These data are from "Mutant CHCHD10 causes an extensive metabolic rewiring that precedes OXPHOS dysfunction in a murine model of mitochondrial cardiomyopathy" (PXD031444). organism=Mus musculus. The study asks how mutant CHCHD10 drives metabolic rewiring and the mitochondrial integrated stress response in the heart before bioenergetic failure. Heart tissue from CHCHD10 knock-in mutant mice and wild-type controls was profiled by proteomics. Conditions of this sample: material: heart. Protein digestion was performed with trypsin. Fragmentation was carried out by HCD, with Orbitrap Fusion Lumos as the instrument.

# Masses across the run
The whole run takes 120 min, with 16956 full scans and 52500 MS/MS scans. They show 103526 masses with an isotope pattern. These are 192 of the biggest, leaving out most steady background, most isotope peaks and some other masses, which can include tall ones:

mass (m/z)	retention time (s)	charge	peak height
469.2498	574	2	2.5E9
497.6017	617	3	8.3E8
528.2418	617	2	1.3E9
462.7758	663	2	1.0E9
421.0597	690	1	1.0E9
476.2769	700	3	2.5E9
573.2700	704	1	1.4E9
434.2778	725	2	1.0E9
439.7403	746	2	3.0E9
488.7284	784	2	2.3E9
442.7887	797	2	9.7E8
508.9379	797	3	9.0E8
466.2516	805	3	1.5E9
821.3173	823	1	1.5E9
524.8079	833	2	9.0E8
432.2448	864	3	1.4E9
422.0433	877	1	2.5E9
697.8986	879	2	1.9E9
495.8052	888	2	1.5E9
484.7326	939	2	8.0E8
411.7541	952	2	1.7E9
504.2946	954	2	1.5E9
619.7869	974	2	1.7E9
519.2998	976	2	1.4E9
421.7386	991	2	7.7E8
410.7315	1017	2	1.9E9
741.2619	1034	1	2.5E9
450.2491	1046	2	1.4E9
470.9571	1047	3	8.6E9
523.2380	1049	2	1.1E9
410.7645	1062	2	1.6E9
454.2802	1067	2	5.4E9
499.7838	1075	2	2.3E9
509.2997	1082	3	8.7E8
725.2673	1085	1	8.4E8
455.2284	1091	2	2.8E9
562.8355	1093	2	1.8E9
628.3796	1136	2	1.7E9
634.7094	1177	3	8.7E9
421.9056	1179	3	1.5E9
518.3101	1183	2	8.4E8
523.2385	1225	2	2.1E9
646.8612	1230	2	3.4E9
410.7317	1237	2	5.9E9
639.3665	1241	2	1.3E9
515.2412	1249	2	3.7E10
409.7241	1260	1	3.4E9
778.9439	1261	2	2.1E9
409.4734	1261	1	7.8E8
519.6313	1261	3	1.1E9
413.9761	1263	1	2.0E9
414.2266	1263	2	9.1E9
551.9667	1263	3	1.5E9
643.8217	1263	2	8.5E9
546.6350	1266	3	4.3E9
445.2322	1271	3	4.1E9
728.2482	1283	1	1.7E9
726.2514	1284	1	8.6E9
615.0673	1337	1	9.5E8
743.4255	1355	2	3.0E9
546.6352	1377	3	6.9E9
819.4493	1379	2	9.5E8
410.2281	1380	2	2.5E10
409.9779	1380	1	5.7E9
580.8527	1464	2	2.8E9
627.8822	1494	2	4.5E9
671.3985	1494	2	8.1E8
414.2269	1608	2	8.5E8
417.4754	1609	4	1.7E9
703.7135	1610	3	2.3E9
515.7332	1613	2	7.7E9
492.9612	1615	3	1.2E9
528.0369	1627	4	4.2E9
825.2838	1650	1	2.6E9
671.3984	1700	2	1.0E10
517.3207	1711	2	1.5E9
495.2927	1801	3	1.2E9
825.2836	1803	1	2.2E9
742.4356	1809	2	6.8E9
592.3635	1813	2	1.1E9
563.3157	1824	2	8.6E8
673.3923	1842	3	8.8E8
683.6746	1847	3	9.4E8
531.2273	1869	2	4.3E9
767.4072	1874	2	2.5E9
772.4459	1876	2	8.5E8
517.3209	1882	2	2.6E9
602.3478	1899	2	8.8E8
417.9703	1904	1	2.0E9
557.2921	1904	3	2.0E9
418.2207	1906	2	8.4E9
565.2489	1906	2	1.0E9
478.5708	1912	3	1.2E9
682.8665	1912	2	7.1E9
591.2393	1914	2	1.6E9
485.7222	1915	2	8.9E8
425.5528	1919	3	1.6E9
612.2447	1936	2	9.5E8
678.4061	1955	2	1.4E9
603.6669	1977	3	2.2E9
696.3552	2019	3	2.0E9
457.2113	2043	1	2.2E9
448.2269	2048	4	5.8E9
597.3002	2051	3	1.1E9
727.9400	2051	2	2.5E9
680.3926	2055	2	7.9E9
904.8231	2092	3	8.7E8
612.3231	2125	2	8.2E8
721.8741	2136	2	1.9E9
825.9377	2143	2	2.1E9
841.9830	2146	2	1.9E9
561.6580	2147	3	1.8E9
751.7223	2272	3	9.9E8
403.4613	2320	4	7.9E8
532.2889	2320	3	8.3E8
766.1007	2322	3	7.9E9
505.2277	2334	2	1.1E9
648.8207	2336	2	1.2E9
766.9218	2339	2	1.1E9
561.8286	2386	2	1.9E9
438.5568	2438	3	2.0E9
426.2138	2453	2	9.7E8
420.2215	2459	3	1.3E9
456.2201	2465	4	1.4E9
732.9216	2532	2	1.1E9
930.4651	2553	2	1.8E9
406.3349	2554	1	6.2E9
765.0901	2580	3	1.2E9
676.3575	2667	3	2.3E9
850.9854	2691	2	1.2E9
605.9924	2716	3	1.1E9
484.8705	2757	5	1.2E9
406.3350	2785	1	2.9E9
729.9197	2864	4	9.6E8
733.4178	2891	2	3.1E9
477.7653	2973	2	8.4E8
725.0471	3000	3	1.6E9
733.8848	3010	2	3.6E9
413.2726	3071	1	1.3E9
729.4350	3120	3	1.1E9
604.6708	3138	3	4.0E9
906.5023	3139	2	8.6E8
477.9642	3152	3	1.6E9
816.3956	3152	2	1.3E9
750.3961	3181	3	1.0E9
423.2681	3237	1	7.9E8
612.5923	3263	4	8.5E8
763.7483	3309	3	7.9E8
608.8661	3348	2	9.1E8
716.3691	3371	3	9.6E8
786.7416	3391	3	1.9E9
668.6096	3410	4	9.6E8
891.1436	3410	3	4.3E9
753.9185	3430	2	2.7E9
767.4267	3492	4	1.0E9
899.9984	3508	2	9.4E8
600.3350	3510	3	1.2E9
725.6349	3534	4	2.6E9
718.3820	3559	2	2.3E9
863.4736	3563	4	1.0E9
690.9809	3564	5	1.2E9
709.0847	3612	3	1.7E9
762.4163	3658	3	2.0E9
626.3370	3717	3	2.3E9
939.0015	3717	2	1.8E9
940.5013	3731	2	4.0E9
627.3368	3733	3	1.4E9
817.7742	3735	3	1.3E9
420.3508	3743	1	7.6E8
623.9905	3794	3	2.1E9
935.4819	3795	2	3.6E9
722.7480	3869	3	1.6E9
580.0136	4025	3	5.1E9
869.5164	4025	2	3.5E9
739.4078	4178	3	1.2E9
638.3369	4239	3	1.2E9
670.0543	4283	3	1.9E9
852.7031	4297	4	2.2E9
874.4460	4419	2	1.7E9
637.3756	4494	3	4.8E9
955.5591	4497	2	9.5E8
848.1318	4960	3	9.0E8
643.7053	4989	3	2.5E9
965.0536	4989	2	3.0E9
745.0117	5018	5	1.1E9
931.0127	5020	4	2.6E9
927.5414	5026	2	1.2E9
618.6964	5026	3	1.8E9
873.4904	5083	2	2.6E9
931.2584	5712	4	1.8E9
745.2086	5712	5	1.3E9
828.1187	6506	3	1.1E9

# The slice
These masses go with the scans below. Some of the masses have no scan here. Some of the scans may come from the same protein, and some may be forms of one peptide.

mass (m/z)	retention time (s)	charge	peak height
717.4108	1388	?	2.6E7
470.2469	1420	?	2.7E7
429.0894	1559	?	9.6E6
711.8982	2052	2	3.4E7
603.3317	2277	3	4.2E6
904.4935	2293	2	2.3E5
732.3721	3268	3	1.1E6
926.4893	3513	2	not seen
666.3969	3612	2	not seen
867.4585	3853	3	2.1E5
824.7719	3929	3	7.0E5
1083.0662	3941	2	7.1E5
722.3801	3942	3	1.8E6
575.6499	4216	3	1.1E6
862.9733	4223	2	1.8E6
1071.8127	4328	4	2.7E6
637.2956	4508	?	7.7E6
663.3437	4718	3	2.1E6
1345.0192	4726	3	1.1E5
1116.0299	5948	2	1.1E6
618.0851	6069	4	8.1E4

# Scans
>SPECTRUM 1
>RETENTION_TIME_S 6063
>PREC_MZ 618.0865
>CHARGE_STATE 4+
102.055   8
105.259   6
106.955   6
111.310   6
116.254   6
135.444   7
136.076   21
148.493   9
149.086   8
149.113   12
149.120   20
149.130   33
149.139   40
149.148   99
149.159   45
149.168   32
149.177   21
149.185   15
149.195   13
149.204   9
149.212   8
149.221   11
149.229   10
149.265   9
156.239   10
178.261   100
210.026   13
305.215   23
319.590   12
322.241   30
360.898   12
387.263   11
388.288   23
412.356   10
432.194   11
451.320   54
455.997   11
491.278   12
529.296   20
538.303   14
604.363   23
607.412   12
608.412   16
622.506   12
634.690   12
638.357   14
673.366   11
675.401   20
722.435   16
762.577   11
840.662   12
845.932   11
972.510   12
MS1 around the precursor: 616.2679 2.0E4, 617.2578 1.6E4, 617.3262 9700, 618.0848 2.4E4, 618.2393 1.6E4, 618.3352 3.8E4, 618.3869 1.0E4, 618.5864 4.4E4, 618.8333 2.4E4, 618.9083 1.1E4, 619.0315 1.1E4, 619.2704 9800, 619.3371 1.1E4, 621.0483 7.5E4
Top hit: (+304.21)-DALAEATVQAAEMAADGVK(+304.21)
Confidence: 90%
Source protein: Intermembrane lipid transfer protein VPS13A (Vps13a, Q5H8C4)
Peaks accounted for:
  102.055 Imm-E
  305.215 intact tag
  451.320 y1
  491.278 b2
  604.363 b3
  607.412 y3
  675.401 b4
  722.435 y4

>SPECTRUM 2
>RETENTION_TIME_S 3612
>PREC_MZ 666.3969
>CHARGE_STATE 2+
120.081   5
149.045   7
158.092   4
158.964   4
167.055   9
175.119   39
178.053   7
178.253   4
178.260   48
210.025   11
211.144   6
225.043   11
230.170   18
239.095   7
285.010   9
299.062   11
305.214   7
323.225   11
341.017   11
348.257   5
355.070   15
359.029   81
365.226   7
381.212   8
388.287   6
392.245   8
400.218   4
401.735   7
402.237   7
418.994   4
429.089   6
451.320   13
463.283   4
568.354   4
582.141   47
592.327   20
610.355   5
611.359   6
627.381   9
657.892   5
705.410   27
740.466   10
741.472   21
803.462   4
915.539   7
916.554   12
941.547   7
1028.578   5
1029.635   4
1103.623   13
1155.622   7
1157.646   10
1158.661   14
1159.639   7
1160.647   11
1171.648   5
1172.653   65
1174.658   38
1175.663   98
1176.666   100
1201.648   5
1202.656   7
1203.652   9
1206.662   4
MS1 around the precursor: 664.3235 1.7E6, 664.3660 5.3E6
Top hit: (+304.21)-SAELPILER
Confidence: 90%
Source protein: Threonine--tRNA ligase, mitochondrial (Tars2, Q3UQ84)
Peaks accounted for:
  158.092 y1-NH3
  175.119 y1
  305.214 intact tag
  392.245 b1
  400.218 y3-NH3
  463.283 b2
  592.327 b3
  610.355 y5-NH3
  627.381 y5
  705.410 b4
  740.466 y6
  915.539 b6

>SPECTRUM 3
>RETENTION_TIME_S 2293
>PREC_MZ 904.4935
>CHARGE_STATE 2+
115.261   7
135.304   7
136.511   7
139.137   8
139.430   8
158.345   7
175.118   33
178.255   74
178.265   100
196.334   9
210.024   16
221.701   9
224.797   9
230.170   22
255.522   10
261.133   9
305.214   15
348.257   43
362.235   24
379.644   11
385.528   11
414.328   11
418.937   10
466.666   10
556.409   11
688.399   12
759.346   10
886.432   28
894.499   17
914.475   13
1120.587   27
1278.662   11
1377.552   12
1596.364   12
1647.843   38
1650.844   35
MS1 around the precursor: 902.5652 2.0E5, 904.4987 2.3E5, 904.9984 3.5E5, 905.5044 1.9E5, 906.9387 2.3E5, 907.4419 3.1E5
Top hit: (+304.21)-GPAGTPEC(+57.02)PVLIHR
Confidence: 90%
Source protein: Threonine--tRNA ligase, mitochondrial (Tars2, Q3UQ84)
Peaks accounted for:
  175.118 y1
  305.214 intact tag
  362.235 b1
  688.399 b5
  894.499 y7
  914.475 b7
  1120.587 y9
  1278.662 y11

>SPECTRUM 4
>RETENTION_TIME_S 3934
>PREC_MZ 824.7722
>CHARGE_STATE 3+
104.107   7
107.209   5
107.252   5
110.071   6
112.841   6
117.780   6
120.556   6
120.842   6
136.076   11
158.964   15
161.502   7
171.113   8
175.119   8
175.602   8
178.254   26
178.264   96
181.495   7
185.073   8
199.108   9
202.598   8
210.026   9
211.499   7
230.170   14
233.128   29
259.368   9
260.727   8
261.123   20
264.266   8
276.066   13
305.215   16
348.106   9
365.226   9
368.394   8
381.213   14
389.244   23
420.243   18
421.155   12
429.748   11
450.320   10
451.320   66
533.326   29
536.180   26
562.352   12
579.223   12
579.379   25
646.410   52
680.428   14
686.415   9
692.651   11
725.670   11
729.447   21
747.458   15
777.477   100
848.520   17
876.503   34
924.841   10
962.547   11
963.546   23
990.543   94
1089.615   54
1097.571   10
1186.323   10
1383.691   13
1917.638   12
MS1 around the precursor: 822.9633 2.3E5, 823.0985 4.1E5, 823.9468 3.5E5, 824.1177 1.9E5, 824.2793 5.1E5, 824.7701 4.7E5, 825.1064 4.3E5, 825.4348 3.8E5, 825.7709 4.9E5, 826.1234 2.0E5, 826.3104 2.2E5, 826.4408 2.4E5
Top hit: (+304.21)-DLLTENVPYC(+57.02)DAPTQK(+304.21)
Confidence: 99%
Source protein: Complex III assembly factor LYRM7 (Lyrm7, Q9DA03)
Peaks accounted for:
  136.076 Imm-Y
  171.113 PT-CO internal
  199.108 PT internal
  233.128 PY-CO internal
  261.123 PY internal
  276.066 C(+57.02)D internal
  305.215 intact tag
  389.244 y4++
  420.243 b1
  421.155 PYC(+57.02) internal
  451.320 y1
  533.326 b2
  536.180 PYC(+57.02)D internal
  562.352 y2-NH3
  579.379 y2
  646.410 b3
  680.428 y3
  729.447 b4-H2O
  747.458 b4
  777.477 y4
  848.520 y5
  876.503 b5
  962.547 a6
  963.546 y6
  990.543 b6
  1089.615 b7
  1383.691 y9

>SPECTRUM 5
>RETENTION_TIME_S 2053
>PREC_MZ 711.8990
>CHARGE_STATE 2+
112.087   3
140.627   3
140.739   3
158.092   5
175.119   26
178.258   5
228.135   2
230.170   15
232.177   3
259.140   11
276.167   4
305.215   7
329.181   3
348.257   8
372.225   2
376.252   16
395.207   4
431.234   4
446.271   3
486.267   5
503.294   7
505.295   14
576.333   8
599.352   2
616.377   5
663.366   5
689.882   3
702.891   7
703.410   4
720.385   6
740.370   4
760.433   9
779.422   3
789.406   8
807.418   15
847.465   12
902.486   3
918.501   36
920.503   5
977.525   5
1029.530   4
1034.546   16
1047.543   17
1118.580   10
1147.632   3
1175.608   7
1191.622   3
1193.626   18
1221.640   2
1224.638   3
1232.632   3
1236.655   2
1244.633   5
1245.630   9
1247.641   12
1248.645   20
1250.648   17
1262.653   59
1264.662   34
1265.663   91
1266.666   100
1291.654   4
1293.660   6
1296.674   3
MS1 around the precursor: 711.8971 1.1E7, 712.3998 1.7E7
Top hit: (+304.21)-AEASGSLGGLTR
Confidence: 99%
Source protein: Threonine--tRNA ligase, mitochondrial (Tars2, Q3UQ84)
Peaks accounted for:
  112.087 Imm-R-NH3
  158.092 y1-NH3
  175.119 y1
  228.135 LGG internal
  259.140 y2-NH3
  276.167 y2
  305.215 intact tag
  329.181 GGLT internal
  348.257 a1
  372.225 y3-NH3
  376.252 b1
  446.271 y4
  486.267 y5-NH3
  503.294 y5
  505.295 b2
  576.333 b3
  599.352 y6-NH3
  616.377 y6
  663.366 b4
  702.891 prec-H2O++
  703.410 y7
  720.385 b5
  760.433 y8
  779.422 a6
  789.406 b6-H2O
  807.418 b6
  847.465 y9
  902.486 b7-H2O
  918.501 y10
  920.503 b7
  977.525 b8
  1029.530 y11-H2O
  1034.546 b9
  1047.543 y11
  1147.632 b10

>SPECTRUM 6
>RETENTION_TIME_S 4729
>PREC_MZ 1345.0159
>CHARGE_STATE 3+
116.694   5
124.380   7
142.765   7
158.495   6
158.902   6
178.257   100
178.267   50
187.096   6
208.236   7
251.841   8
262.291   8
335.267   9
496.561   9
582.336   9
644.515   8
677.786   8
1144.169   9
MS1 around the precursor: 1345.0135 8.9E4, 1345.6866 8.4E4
Top hit: no peptide assigned

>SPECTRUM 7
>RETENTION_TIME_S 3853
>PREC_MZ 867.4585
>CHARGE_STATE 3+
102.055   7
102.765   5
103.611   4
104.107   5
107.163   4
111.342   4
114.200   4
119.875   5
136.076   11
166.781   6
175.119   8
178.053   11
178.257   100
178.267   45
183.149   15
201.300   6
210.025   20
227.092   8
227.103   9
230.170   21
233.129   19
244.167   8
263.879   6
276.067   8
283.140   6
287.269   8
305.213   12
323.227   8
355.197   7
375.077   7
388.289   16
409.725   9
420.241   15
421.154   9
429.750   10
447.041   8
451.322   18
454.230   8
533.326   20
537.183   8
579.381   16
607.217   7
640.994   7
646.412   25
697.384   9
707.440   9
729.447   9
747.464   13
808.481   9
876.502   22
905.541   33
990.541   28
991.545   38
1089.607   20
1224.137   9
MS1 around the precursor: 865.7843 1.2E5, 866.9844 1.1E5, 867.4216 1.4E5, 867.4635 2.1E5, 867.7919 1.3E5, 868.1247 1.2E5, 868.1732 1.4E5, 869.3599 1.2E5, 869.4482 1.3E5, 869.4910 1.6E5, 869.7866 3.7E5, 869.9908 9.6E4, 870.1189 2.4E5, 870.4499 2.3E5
Against scan 4, this peptide measures about 128.06 Da heavier. Shared peaks include scan 4's b1, b2, b3, b4, b5, b6 and b7. Shifted by that mass: scan 4's y1 to 579.381 (y2 here), y2 to 707.440 (y3 here), y3 to 808.481 (y4 here), y4 to 905.541 (y5 here).
Top hit: (+304.21)-DLLTENVPYC(+57.02)DAPTQK(+304.21)Q
Confidence: 99%
Source protein: Complex III assembly factor LYRM7 (Lyrm7, Q9DA03)
Peaks accounted for:
  102.055 Imm-E
  136.076 Imm-Y
  305.213 intact tag
  420.241 b1
  421.154 PYC(+57.02) internal
  533.326 b2
  579.381 y2
  607.217 PYC(+57.02)DA internal
  646.412 b3
  707.440 y3
  729.447 b4-H2O
  747.464 b4
  808.481 y4
  876.502 b5
  905.541 y5
  990.541 b6
  1089.607 b7

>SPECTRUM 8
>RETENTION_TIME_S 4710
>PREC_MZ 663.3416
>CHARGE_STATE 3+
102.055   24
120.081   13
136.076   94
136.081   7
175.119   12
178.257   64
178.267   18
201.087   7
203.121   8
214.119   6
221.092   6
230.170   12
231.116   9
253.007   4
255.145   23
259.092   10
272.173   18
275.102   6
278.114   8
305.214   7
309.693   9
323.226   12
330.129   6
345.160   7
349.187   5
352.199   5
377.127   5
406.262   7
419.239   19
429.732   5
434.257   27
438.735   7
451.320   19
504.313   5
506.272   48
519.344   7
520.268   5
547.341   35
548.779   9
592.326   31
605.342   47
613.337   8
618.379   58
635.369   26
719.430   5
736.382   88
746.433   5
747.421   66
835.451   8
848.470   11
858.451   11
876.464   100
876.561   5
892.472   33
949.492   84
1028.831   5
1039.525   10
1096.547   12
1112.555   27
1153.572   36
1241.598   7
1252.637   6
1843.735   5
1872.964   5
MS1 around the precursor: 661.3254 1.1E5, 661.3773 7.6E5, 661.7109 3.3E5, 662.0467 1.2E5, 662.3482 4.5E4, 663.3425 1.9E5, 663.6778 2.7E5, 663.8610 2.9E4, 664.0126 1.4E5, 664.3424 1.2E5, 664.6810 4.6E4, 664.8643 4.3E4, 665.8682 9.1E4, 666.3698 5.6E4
Top hit: (+304.21)-EIAEEYGGVMVSFPR
Confidence: 99%
Source protein: Vigilin (Hdlbp, Q8VDJ3)
Peaks accounted for:
  102.055 Imm-E
  120.081 Imm-F
  136.076 Imm-Y
  175.119 y1
  201.087 AE internal
  203.121 VM-CO internal
  214.119 GGV internal
  221.092 YG internal
  231.116 VM internal
  255.145 y2-NH3
  259.092 EE internal
  272.173 y2
  278.114 YGG internal
  305.214 intact tag
  330.129 AEE internal
  345.160 GGVM internal
  406.262 a1
  419.239 y3
  434.257 b1
  506.272 y4
  519.344 a2
  547.341 b2
  605.342 y5
  618.379 b3
  719.430 a4
  736.382 y6
  747.421 b4
  835.451 y7
  848.470 a5
  858.451 b5-H2O
  876.464 b5
  892.472 y8
  949.492 y9
  1039.525 b6
  1096.547 b7
  1112.555 y10
  1153.572 b8
  1241.598 y11
  1252.637 b9

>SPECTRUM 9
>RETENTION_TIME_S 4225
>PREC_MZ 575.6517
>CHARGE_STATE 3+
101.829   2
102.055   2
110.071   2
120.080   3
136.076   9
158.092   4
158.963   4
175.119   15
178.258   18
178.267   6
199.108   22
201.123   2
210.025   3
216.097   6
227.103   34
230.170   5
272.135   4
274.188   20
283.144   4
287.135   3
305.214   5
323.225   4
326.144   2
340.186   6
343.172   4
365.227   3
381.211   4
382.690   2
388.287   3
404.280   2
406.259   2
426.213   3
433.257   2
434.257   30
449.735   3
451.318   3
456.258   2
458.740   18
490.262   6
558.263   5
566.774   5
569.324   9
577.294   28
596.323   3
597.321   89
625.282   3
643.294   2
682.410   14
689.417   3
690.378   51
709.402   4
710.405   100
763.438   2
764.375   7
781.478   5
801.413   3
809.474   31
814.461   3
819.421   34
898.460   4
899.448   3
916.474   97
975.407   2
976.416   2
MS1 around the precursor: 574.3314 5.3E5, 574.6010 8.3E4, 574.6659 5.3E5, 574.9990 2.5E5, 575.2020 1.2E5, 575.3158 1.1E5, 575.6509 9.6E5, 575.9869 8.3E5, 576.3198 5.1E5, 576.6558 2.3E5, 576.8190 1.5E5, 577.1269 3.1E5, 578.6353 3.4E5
Top hit: (+304.21)-EYLVPELSSEVR
Confidence: 99%
Source protein: Glutamyl-tRNA(Gln) amidotransferase subunit A, mitochondrial (Qrsl1, Q9CZN8)
Peaks accounted for:
  102.055 Imm-E
  136.076 Imm-Y
  158.092 y1-NH3
  175.119 y1
  199.108 PE-CO internal
  201.123 LS internal
  227.103 PE internal
  274.188 y2
  305.214 intact tag
  340.186 PEL internal
  406.259 a1
  434.257 b1
  449.735 y8-H2O++
  458.740 y8++
  490.262 y4
  569.324 a2
  577.294 y5
  597.321 b2
  643.294 PELSSE internal
  682.410 a3
  690.378 y6
  710.405 b3
  781.478 a4
  801.413 y7-H2O
  809.474 b4
  819.421 y7
  898.460 y8-H2O
  899.448 y8-NH3
  916.474 y8

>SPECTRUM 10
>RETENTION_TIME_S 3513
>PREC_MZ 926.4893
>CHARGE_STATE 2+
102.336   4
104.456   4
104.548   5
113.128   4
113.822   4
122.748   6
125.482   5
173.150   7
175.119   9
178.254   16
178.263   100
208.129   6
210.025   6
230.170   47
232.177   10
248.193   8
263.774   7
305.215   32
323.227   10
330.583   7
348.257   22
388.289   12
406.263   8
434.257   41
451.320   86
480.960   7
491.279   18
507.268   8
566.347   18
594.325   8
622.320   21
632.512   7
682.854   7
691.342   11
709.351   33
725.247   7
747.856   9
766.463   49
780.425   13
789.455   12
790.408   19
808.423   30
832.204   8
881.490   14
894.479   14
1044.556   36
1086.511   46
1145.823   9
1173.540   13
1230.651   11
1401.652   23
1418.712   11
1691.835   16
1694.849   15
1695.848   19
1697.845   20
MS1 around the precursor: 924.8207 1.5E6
Top hit: (+304.21)-EGMSVYDSLDK(+304.21)
Confidence: 99%
Source protein: Serine/threonine-protein kinase A-Raf (Araf, P04627)
Peaks accounted for:
  305.215 intact tag
  406.263 a1
  434.257 b1
  451.320 y1
  491.279 b2
  566.347 y2
  594.325 a3
  622.320 b3
  691.342 b4-H2O
  709.351 b4
  766.463 y4
  780.425 a5
  790.408 b5-H2O
  808.423 b5
  881.490 y5
  1044.556 y6
  1086.511 b7
  1173.540 b8
  1230.651 y8
  1401.652 b10
  1418.712 y10

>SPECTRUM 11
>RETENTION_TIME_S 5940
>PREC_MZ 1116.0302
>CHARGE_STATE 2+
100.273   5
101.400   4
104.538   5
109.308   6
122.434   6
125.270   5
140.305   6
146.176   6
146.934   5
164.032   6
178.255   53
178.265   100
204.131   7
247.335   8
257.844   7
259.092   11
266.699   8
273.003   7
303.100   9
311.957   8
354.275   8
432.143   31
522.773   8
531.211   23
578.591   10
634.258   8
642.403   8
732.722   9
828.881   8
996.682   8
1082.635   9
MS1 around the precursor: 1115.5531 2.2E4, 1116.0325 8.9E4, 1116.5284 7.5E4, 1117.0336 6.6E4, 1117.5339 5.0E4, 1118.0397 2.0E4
Top hit: (+42.01)-MEEVVAEELDDEEQLVRR
Confidence: 60%
Next best: something else (confidence 40%)
Source protein: Deubiquitinase OTUD6B (Otud6b, Q8K2H2), if the peptide is right
Peaks accounted for:
  303.100 b2
  432.143 b3
  531.211 b4

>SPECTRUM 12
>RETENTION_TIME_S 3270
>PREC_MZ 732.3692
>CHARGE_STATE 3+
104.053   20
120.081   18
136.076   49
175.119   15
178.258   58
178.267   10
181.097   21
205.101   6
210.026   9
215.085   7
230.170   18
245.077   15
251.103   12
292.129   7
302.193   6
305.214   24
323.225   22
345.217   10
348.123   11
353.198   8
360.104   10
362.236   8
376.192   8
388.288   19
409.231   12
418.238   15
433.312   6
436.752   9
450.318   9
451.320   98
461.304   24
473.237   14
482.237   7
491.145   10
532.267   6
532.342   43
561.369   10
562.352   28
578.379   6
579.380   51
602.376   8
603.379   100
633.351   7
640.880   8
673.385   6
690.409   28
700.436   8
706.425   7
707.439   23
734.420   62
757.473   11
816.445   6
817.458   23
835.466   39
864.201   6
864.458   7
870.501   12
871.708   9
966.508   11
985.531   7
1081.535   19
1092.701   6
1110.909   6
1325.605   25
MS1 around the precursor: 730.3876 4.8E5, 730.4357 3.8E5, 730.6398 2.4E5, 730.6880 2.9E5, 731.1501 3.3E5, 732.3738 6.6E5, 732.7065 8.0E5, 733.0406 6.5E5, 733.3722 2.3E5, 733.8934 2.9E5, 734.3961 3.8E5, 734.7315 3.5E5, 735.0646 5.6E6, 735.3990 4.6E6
Top hit: (+304.21)-GVAAMTMDEDYQQK(+304.21)
Confidence: 99%
Source protein: Intermembrane lipid transfer protein VPS13A (Vps13a, Q5H8C4)
Peaks accounted for:
  104.053 Imm-M
  136.076 Imm-Y
  245.077 DE internal
  292.129 YQ internal
  305.214 intact tag
  348.123 TMD internal
  360.104 DED internal
  362.236 b1
  433.312 a2
  451.320 y1
  461.304 b2
  491.145 MDED internal
  532.342 b3
  561.369 y2-H2O
  562.352 y2-NH3
  579.380 y2
  603.379 b4
  690.409 y3-NH3
  706.425 a5
  707.439 y3
  734.420 b5
  817.458 b6-H2O
  835.466 b6
  870.501 y4
  966.508 b7
  985.531 y5
  1081.535 b8
  1325.605 b10

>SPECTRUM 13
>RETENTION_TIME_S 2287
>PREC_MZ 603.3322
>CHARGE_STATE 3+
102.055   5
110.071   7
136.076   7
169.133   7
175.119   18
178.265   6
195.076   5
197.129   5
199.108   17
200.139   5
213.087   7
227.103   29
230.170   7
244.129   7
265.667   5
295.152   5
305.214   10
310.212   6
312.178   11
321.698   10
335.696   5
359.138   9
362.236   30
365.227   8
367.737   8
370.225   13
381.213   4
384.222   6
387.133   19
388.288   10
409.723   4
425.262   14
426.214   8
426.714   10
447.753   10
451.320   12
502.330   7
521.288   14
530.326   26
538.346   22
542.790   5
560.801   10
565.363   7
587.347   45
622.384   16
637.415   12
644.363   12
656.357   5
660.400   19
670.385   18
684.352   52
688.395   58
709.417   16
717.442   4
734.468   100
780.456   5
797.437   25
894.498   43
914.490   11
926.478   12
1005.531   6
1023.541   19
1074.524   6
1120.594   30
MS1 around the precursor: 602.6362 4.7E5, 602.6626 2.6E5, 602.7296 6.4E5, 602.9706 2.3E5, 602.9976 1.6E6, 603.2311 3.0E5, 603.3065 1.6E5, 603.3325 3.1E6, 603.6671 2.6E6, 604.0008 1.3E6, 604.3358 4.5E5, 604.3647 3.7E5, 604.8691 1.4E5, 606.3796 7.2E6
Same neutral mass as scan 3, in a different charge state and at about the same time. Shared peaks include that scan's b1, b5, b7, y1, y7 and y9.
Top hit: (+304.21)-GPAGTPEC(+57.02)PVLIHR
Confidence: 99%
Source protein: Threonine--tRNA ligase, mitochondrial (Tars2, Q3UQ84)
Peaks accounted for:
  102.055 Imm-E
  110.071 Imm-H
  169.133 PV-CO internal
  175.119 y1
  197.129 PV internal
  199.108 TP internal
  227.103 PE internal
  295.152 y2-NH3
  305.214 intact tag
  310.212 PVL internal
  312.178 y2
  362.236 b1
  367.737 y6++
  387.133 PEC(+57.02) internal
  425.262 y3
  447.753 y7++
  502.330 a3
  530.326 b3
  538.346 y4
  560.801 y9++
  587.347 b4
  637.415 y5
  660.400 a5
  670.385 b5-H2O
  688.395 b5
  717.442 y6-NH3
  734.468 y6
  894.498 y7
  914.490 b7
  1005.531 y8-H2O
  1023.541 y8
  1074.524 b8
  1120.594 y9
Looks chimeric with: (+304.21)-SEYIETASGNK(+304.21) [z=3] - y1 451.320, b2 521.288, y2 565.363, y3 622.384, b3 684.352, y4 709.417, y5 780.456, b4 797.437, b5 926.478

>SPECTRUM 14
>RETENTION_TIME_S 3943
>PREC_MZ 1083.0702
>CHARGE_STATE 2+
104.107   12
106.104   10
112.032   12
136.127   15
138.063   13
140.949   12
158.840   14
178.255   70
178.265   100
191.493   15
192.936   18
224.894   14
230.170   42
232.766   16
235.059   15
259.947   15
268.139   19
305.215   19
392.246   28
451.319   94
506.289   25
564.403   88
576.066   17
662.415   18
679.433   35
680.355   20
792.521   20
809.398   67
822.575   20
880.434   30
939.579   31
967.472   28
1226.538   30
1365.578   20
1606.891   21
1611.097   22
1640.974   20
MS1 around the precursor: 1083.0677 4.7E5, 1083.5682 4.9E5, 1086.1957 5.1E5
Top hit: (+304.21)-SNSSEASSGDFLDLK(+304.21)
Confidence: 99%
Source protein: Jupiter microtubule associated homolog 1 (Jpt1, P97825)
Peaks accounted for:
  305.215 intact tag
  392.246 b1
  451.319 y1
  506.289 b2
  564.403 y2
  679.433 y3
  680.355 b4
  792.521 y4
  809.398 b5
  880.434 b6
  939.579 y5
  967.472 b7
  1226.538 b10

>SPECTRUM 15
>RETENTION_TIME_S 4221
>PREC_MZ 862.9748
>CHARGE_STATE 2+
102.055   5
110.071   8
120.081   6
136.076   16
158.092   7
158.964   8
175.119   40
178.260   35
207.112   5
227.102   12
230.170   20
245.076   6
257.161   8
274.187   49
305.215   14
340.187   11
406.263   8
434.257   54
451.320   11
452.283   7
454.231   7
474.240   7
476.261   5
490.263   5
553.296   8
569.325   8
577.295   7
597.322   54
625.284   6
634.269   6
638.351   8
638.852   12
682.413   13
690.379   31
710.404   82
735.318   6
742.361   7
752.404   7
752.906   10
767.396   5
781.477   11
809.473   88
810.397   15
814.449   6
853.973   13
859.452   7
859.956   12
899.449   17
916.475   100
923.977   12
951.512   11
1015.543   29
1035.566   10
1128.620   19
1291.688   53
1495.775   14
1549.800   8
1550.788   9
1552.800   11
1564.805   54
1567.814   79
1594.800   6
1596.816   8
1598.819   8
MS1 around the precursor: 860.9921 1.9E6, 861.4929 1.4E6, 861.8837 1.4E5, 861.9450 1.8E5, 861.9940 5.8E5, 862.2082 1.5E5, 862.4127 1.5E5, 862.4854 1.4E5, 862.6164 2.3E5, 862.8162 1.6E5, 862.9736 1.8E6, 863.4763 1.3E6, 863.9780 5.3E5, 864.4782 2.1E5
The same neutral mass as scan 9, at another charge and at about the same time. Shared peaks include scan 9's b3, b4, y1, y2, y4, y5, y6 and y8.
Top hit: (+304.21)-EYLVPELSSEVR
Confidence: 99%
Source protein: Glutamyl-tRNA(Gln) amidotransferase subunit A, mitochondrial (Qrsl1, Q9CZN8)
Peaks accounted for:
  102.055 Imm-E
  136.076 Imm-Y
  158.092 y1-NH3
  175.119 y1
  227.102 PE internal
  257.161 y2-NH3
  274.187 y2
  305.215 intact tag
  340.187 PEL internal
  406.263 a1
  434.257 b1
  490.263 y4
  569.325 a2
  577.295 y5
  597.322 b2
  682.413 a3
  690.379 y6
  710.404 b3
  781.477 a4
  809.473 b4
  853.973 prec-H2O++
  899.449 y8-NH3
  916.475 y8
  1015.543 y9
  1035.566 b6
  1128.620 y10
  1291.688 y11

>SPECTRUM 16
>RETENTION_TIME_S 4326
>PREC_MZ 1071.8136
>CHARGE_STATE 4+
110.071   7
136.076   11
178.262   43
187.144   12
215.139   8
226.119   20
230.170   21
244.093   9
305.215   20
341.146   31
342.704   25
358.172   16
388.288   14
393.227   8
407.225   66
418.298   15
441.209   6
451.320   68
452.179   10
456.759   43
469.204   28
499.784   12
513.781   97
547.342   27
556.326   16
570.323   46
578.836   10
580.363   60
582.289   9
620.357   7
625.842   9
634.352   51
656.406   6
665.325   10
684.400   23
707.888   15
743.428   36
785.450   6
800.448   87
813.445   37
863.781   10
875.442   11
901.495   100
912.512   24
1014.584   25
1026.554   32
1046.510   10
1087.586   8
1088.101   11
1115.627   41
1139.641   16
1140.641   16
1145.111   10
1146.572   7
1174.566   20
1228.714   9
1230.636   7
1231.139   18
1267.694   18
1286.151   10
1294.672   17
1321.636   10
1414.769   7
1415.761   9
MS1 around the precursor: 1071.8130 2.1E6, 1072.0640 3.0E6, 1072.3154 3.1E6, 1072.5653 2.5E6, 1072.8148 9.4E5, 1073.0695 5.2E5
Top hit: (+304.21)-LEHEVNIQFPDK(+304.21)DDGNQPQDQITITGYEK(+304.21)
Confidence: 99%
Source protein: Vigilin (Hdlbp, Q8VDJ3)
Peaks accounted for:
  110.071 Imm-H
  136.076 Imm-Y
  187.144 IT-CO internal
  215.139 IT internal
  226.119 QP internal
  244.093 QD internal
  305.215 intact tag
  341.146 PQD internal
  342.704 b3++
  407.225 b4++
  418.298 b1
  451.320 y1
  456.759 b5++
  469.204 QPQD internal
  513.781 b6++
  547.342 b2
  570.323 b7++
  580.363 y2
  582.289 PQDQI internal
  625.842 b8-NH3++
  634.352 b8++
  656.406 a3
  684.400 b3
  707.888 b9++
  743.428 y3
  785.450 a4
  800.448 y4
  813.445 b4
  875.442 PDK(+304.21)DD internal
  901.495 y5
  912.512 b5
  1014.584 y6
  1026.554 b6
  1087.586 b13++
  1115.627 y7
  1139.641 b7
  1140.641 b7 isotope
  1145.111 b14++
  1228.714 y8
  1230.636 b16++
  1231.139 b16++ isotope
  1267.694 b8
  1286.151 b17-NH3++
  1294.672 b17++
  1414.769 b9
  1415.761 b9 isotope

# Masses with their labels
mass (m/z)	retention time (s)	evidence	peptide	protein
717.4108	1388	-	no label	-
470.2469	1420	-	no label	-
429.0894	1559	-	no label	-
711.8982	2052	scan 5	(+304.21)-AEASGSLGGLTR	Tars2
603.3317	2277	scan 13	(+304.21)-GPAGTPEC(+57.02)PVLIHR	Tars2
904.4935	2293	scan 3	(+304.21)-GPAGTPEC(+57.02)PVLIHR	Tars2
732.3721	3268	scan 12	(+304.21)-GVAAMTMDEDYQQK(+304.21)	Vps13a
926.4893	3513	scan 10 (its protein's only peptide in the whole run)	(+304.21)-EGMSVYDSLDK(+304.21)	Araf (rests on one peptide)
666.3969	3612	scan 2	(+304.21)-SAELPILER	Tars2
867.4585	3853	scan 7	(+304.21)-DLLTENVPYC(+57.02)DAPTQK(+304.21)Q	Lyrm7
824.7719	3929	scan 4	(+304.21)-DLLTENVPYC(+57.02)DAPTQK(+304.21)	Lyrm7
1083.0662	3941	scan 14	(+304.21)-SNSSEASSGDFLDLK(+304.21)	Jpt1
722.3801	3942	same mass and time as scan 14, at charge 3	(+304.21)-SNSSEASSGDFLDLK(+304.21)	Jpt1
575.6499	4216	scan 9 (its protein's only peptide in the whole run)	(+304.21)-EYLVPELSSEVR	Qrsl1 (rests on one peptide)
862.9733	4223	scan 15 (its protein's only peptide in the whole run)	(+304.21)-EYLVPELSSEVR	Qrsl1 (rests on one peptide)
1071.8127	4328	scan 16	(+304.21)-LEHEVNIQFPDK(+304.21)DDGNQPQDQITITGYEK(+304.21)	Hdlbp
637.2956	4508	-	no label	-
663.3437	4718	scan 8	(+304.21)-EIAEEYGGVMVSFPR	Hdlbp
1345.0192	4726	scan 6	no label	-
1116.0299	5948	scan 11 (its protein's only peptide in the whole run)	(+42.01)-MEEVVAEELDDEEQLVRR (uncertain)	Otud6b, if the peptide is right (rests on one peptide)
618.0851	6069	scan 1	(+304.21)-DALAEATVQAAEMAADGVK(+304.21)	Vps13a

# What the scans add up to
- Scans 1 and 12: 2 peptides of Intermembrane lipid transfer protein VPS13A (Vps13a, Q5H8C4). These scans cover residues 1176-1194 and 2923-2936 of its 3166 residues.
- Scans 2, 3, 5 and 13: 3 peptides of Threonine--tRNA ligase, mitochondrial (Tars2, Q3UQ84). These scans cover residues 180-188, 444-455 and 578-591 of its 723 residues.
- Scans 4 and 7: 2 peptides of Complex III assembly factor LYRM7 (Lyrm7, Q9DA03). These scans cover residues 88-104 of its 104 residues.
- Scans 8 and 16: 2 peptides of Vigilin (Hdlbp, Q8VDJ3). These scans cover residues 825-839 and 1080-1108 of its 1268 residues.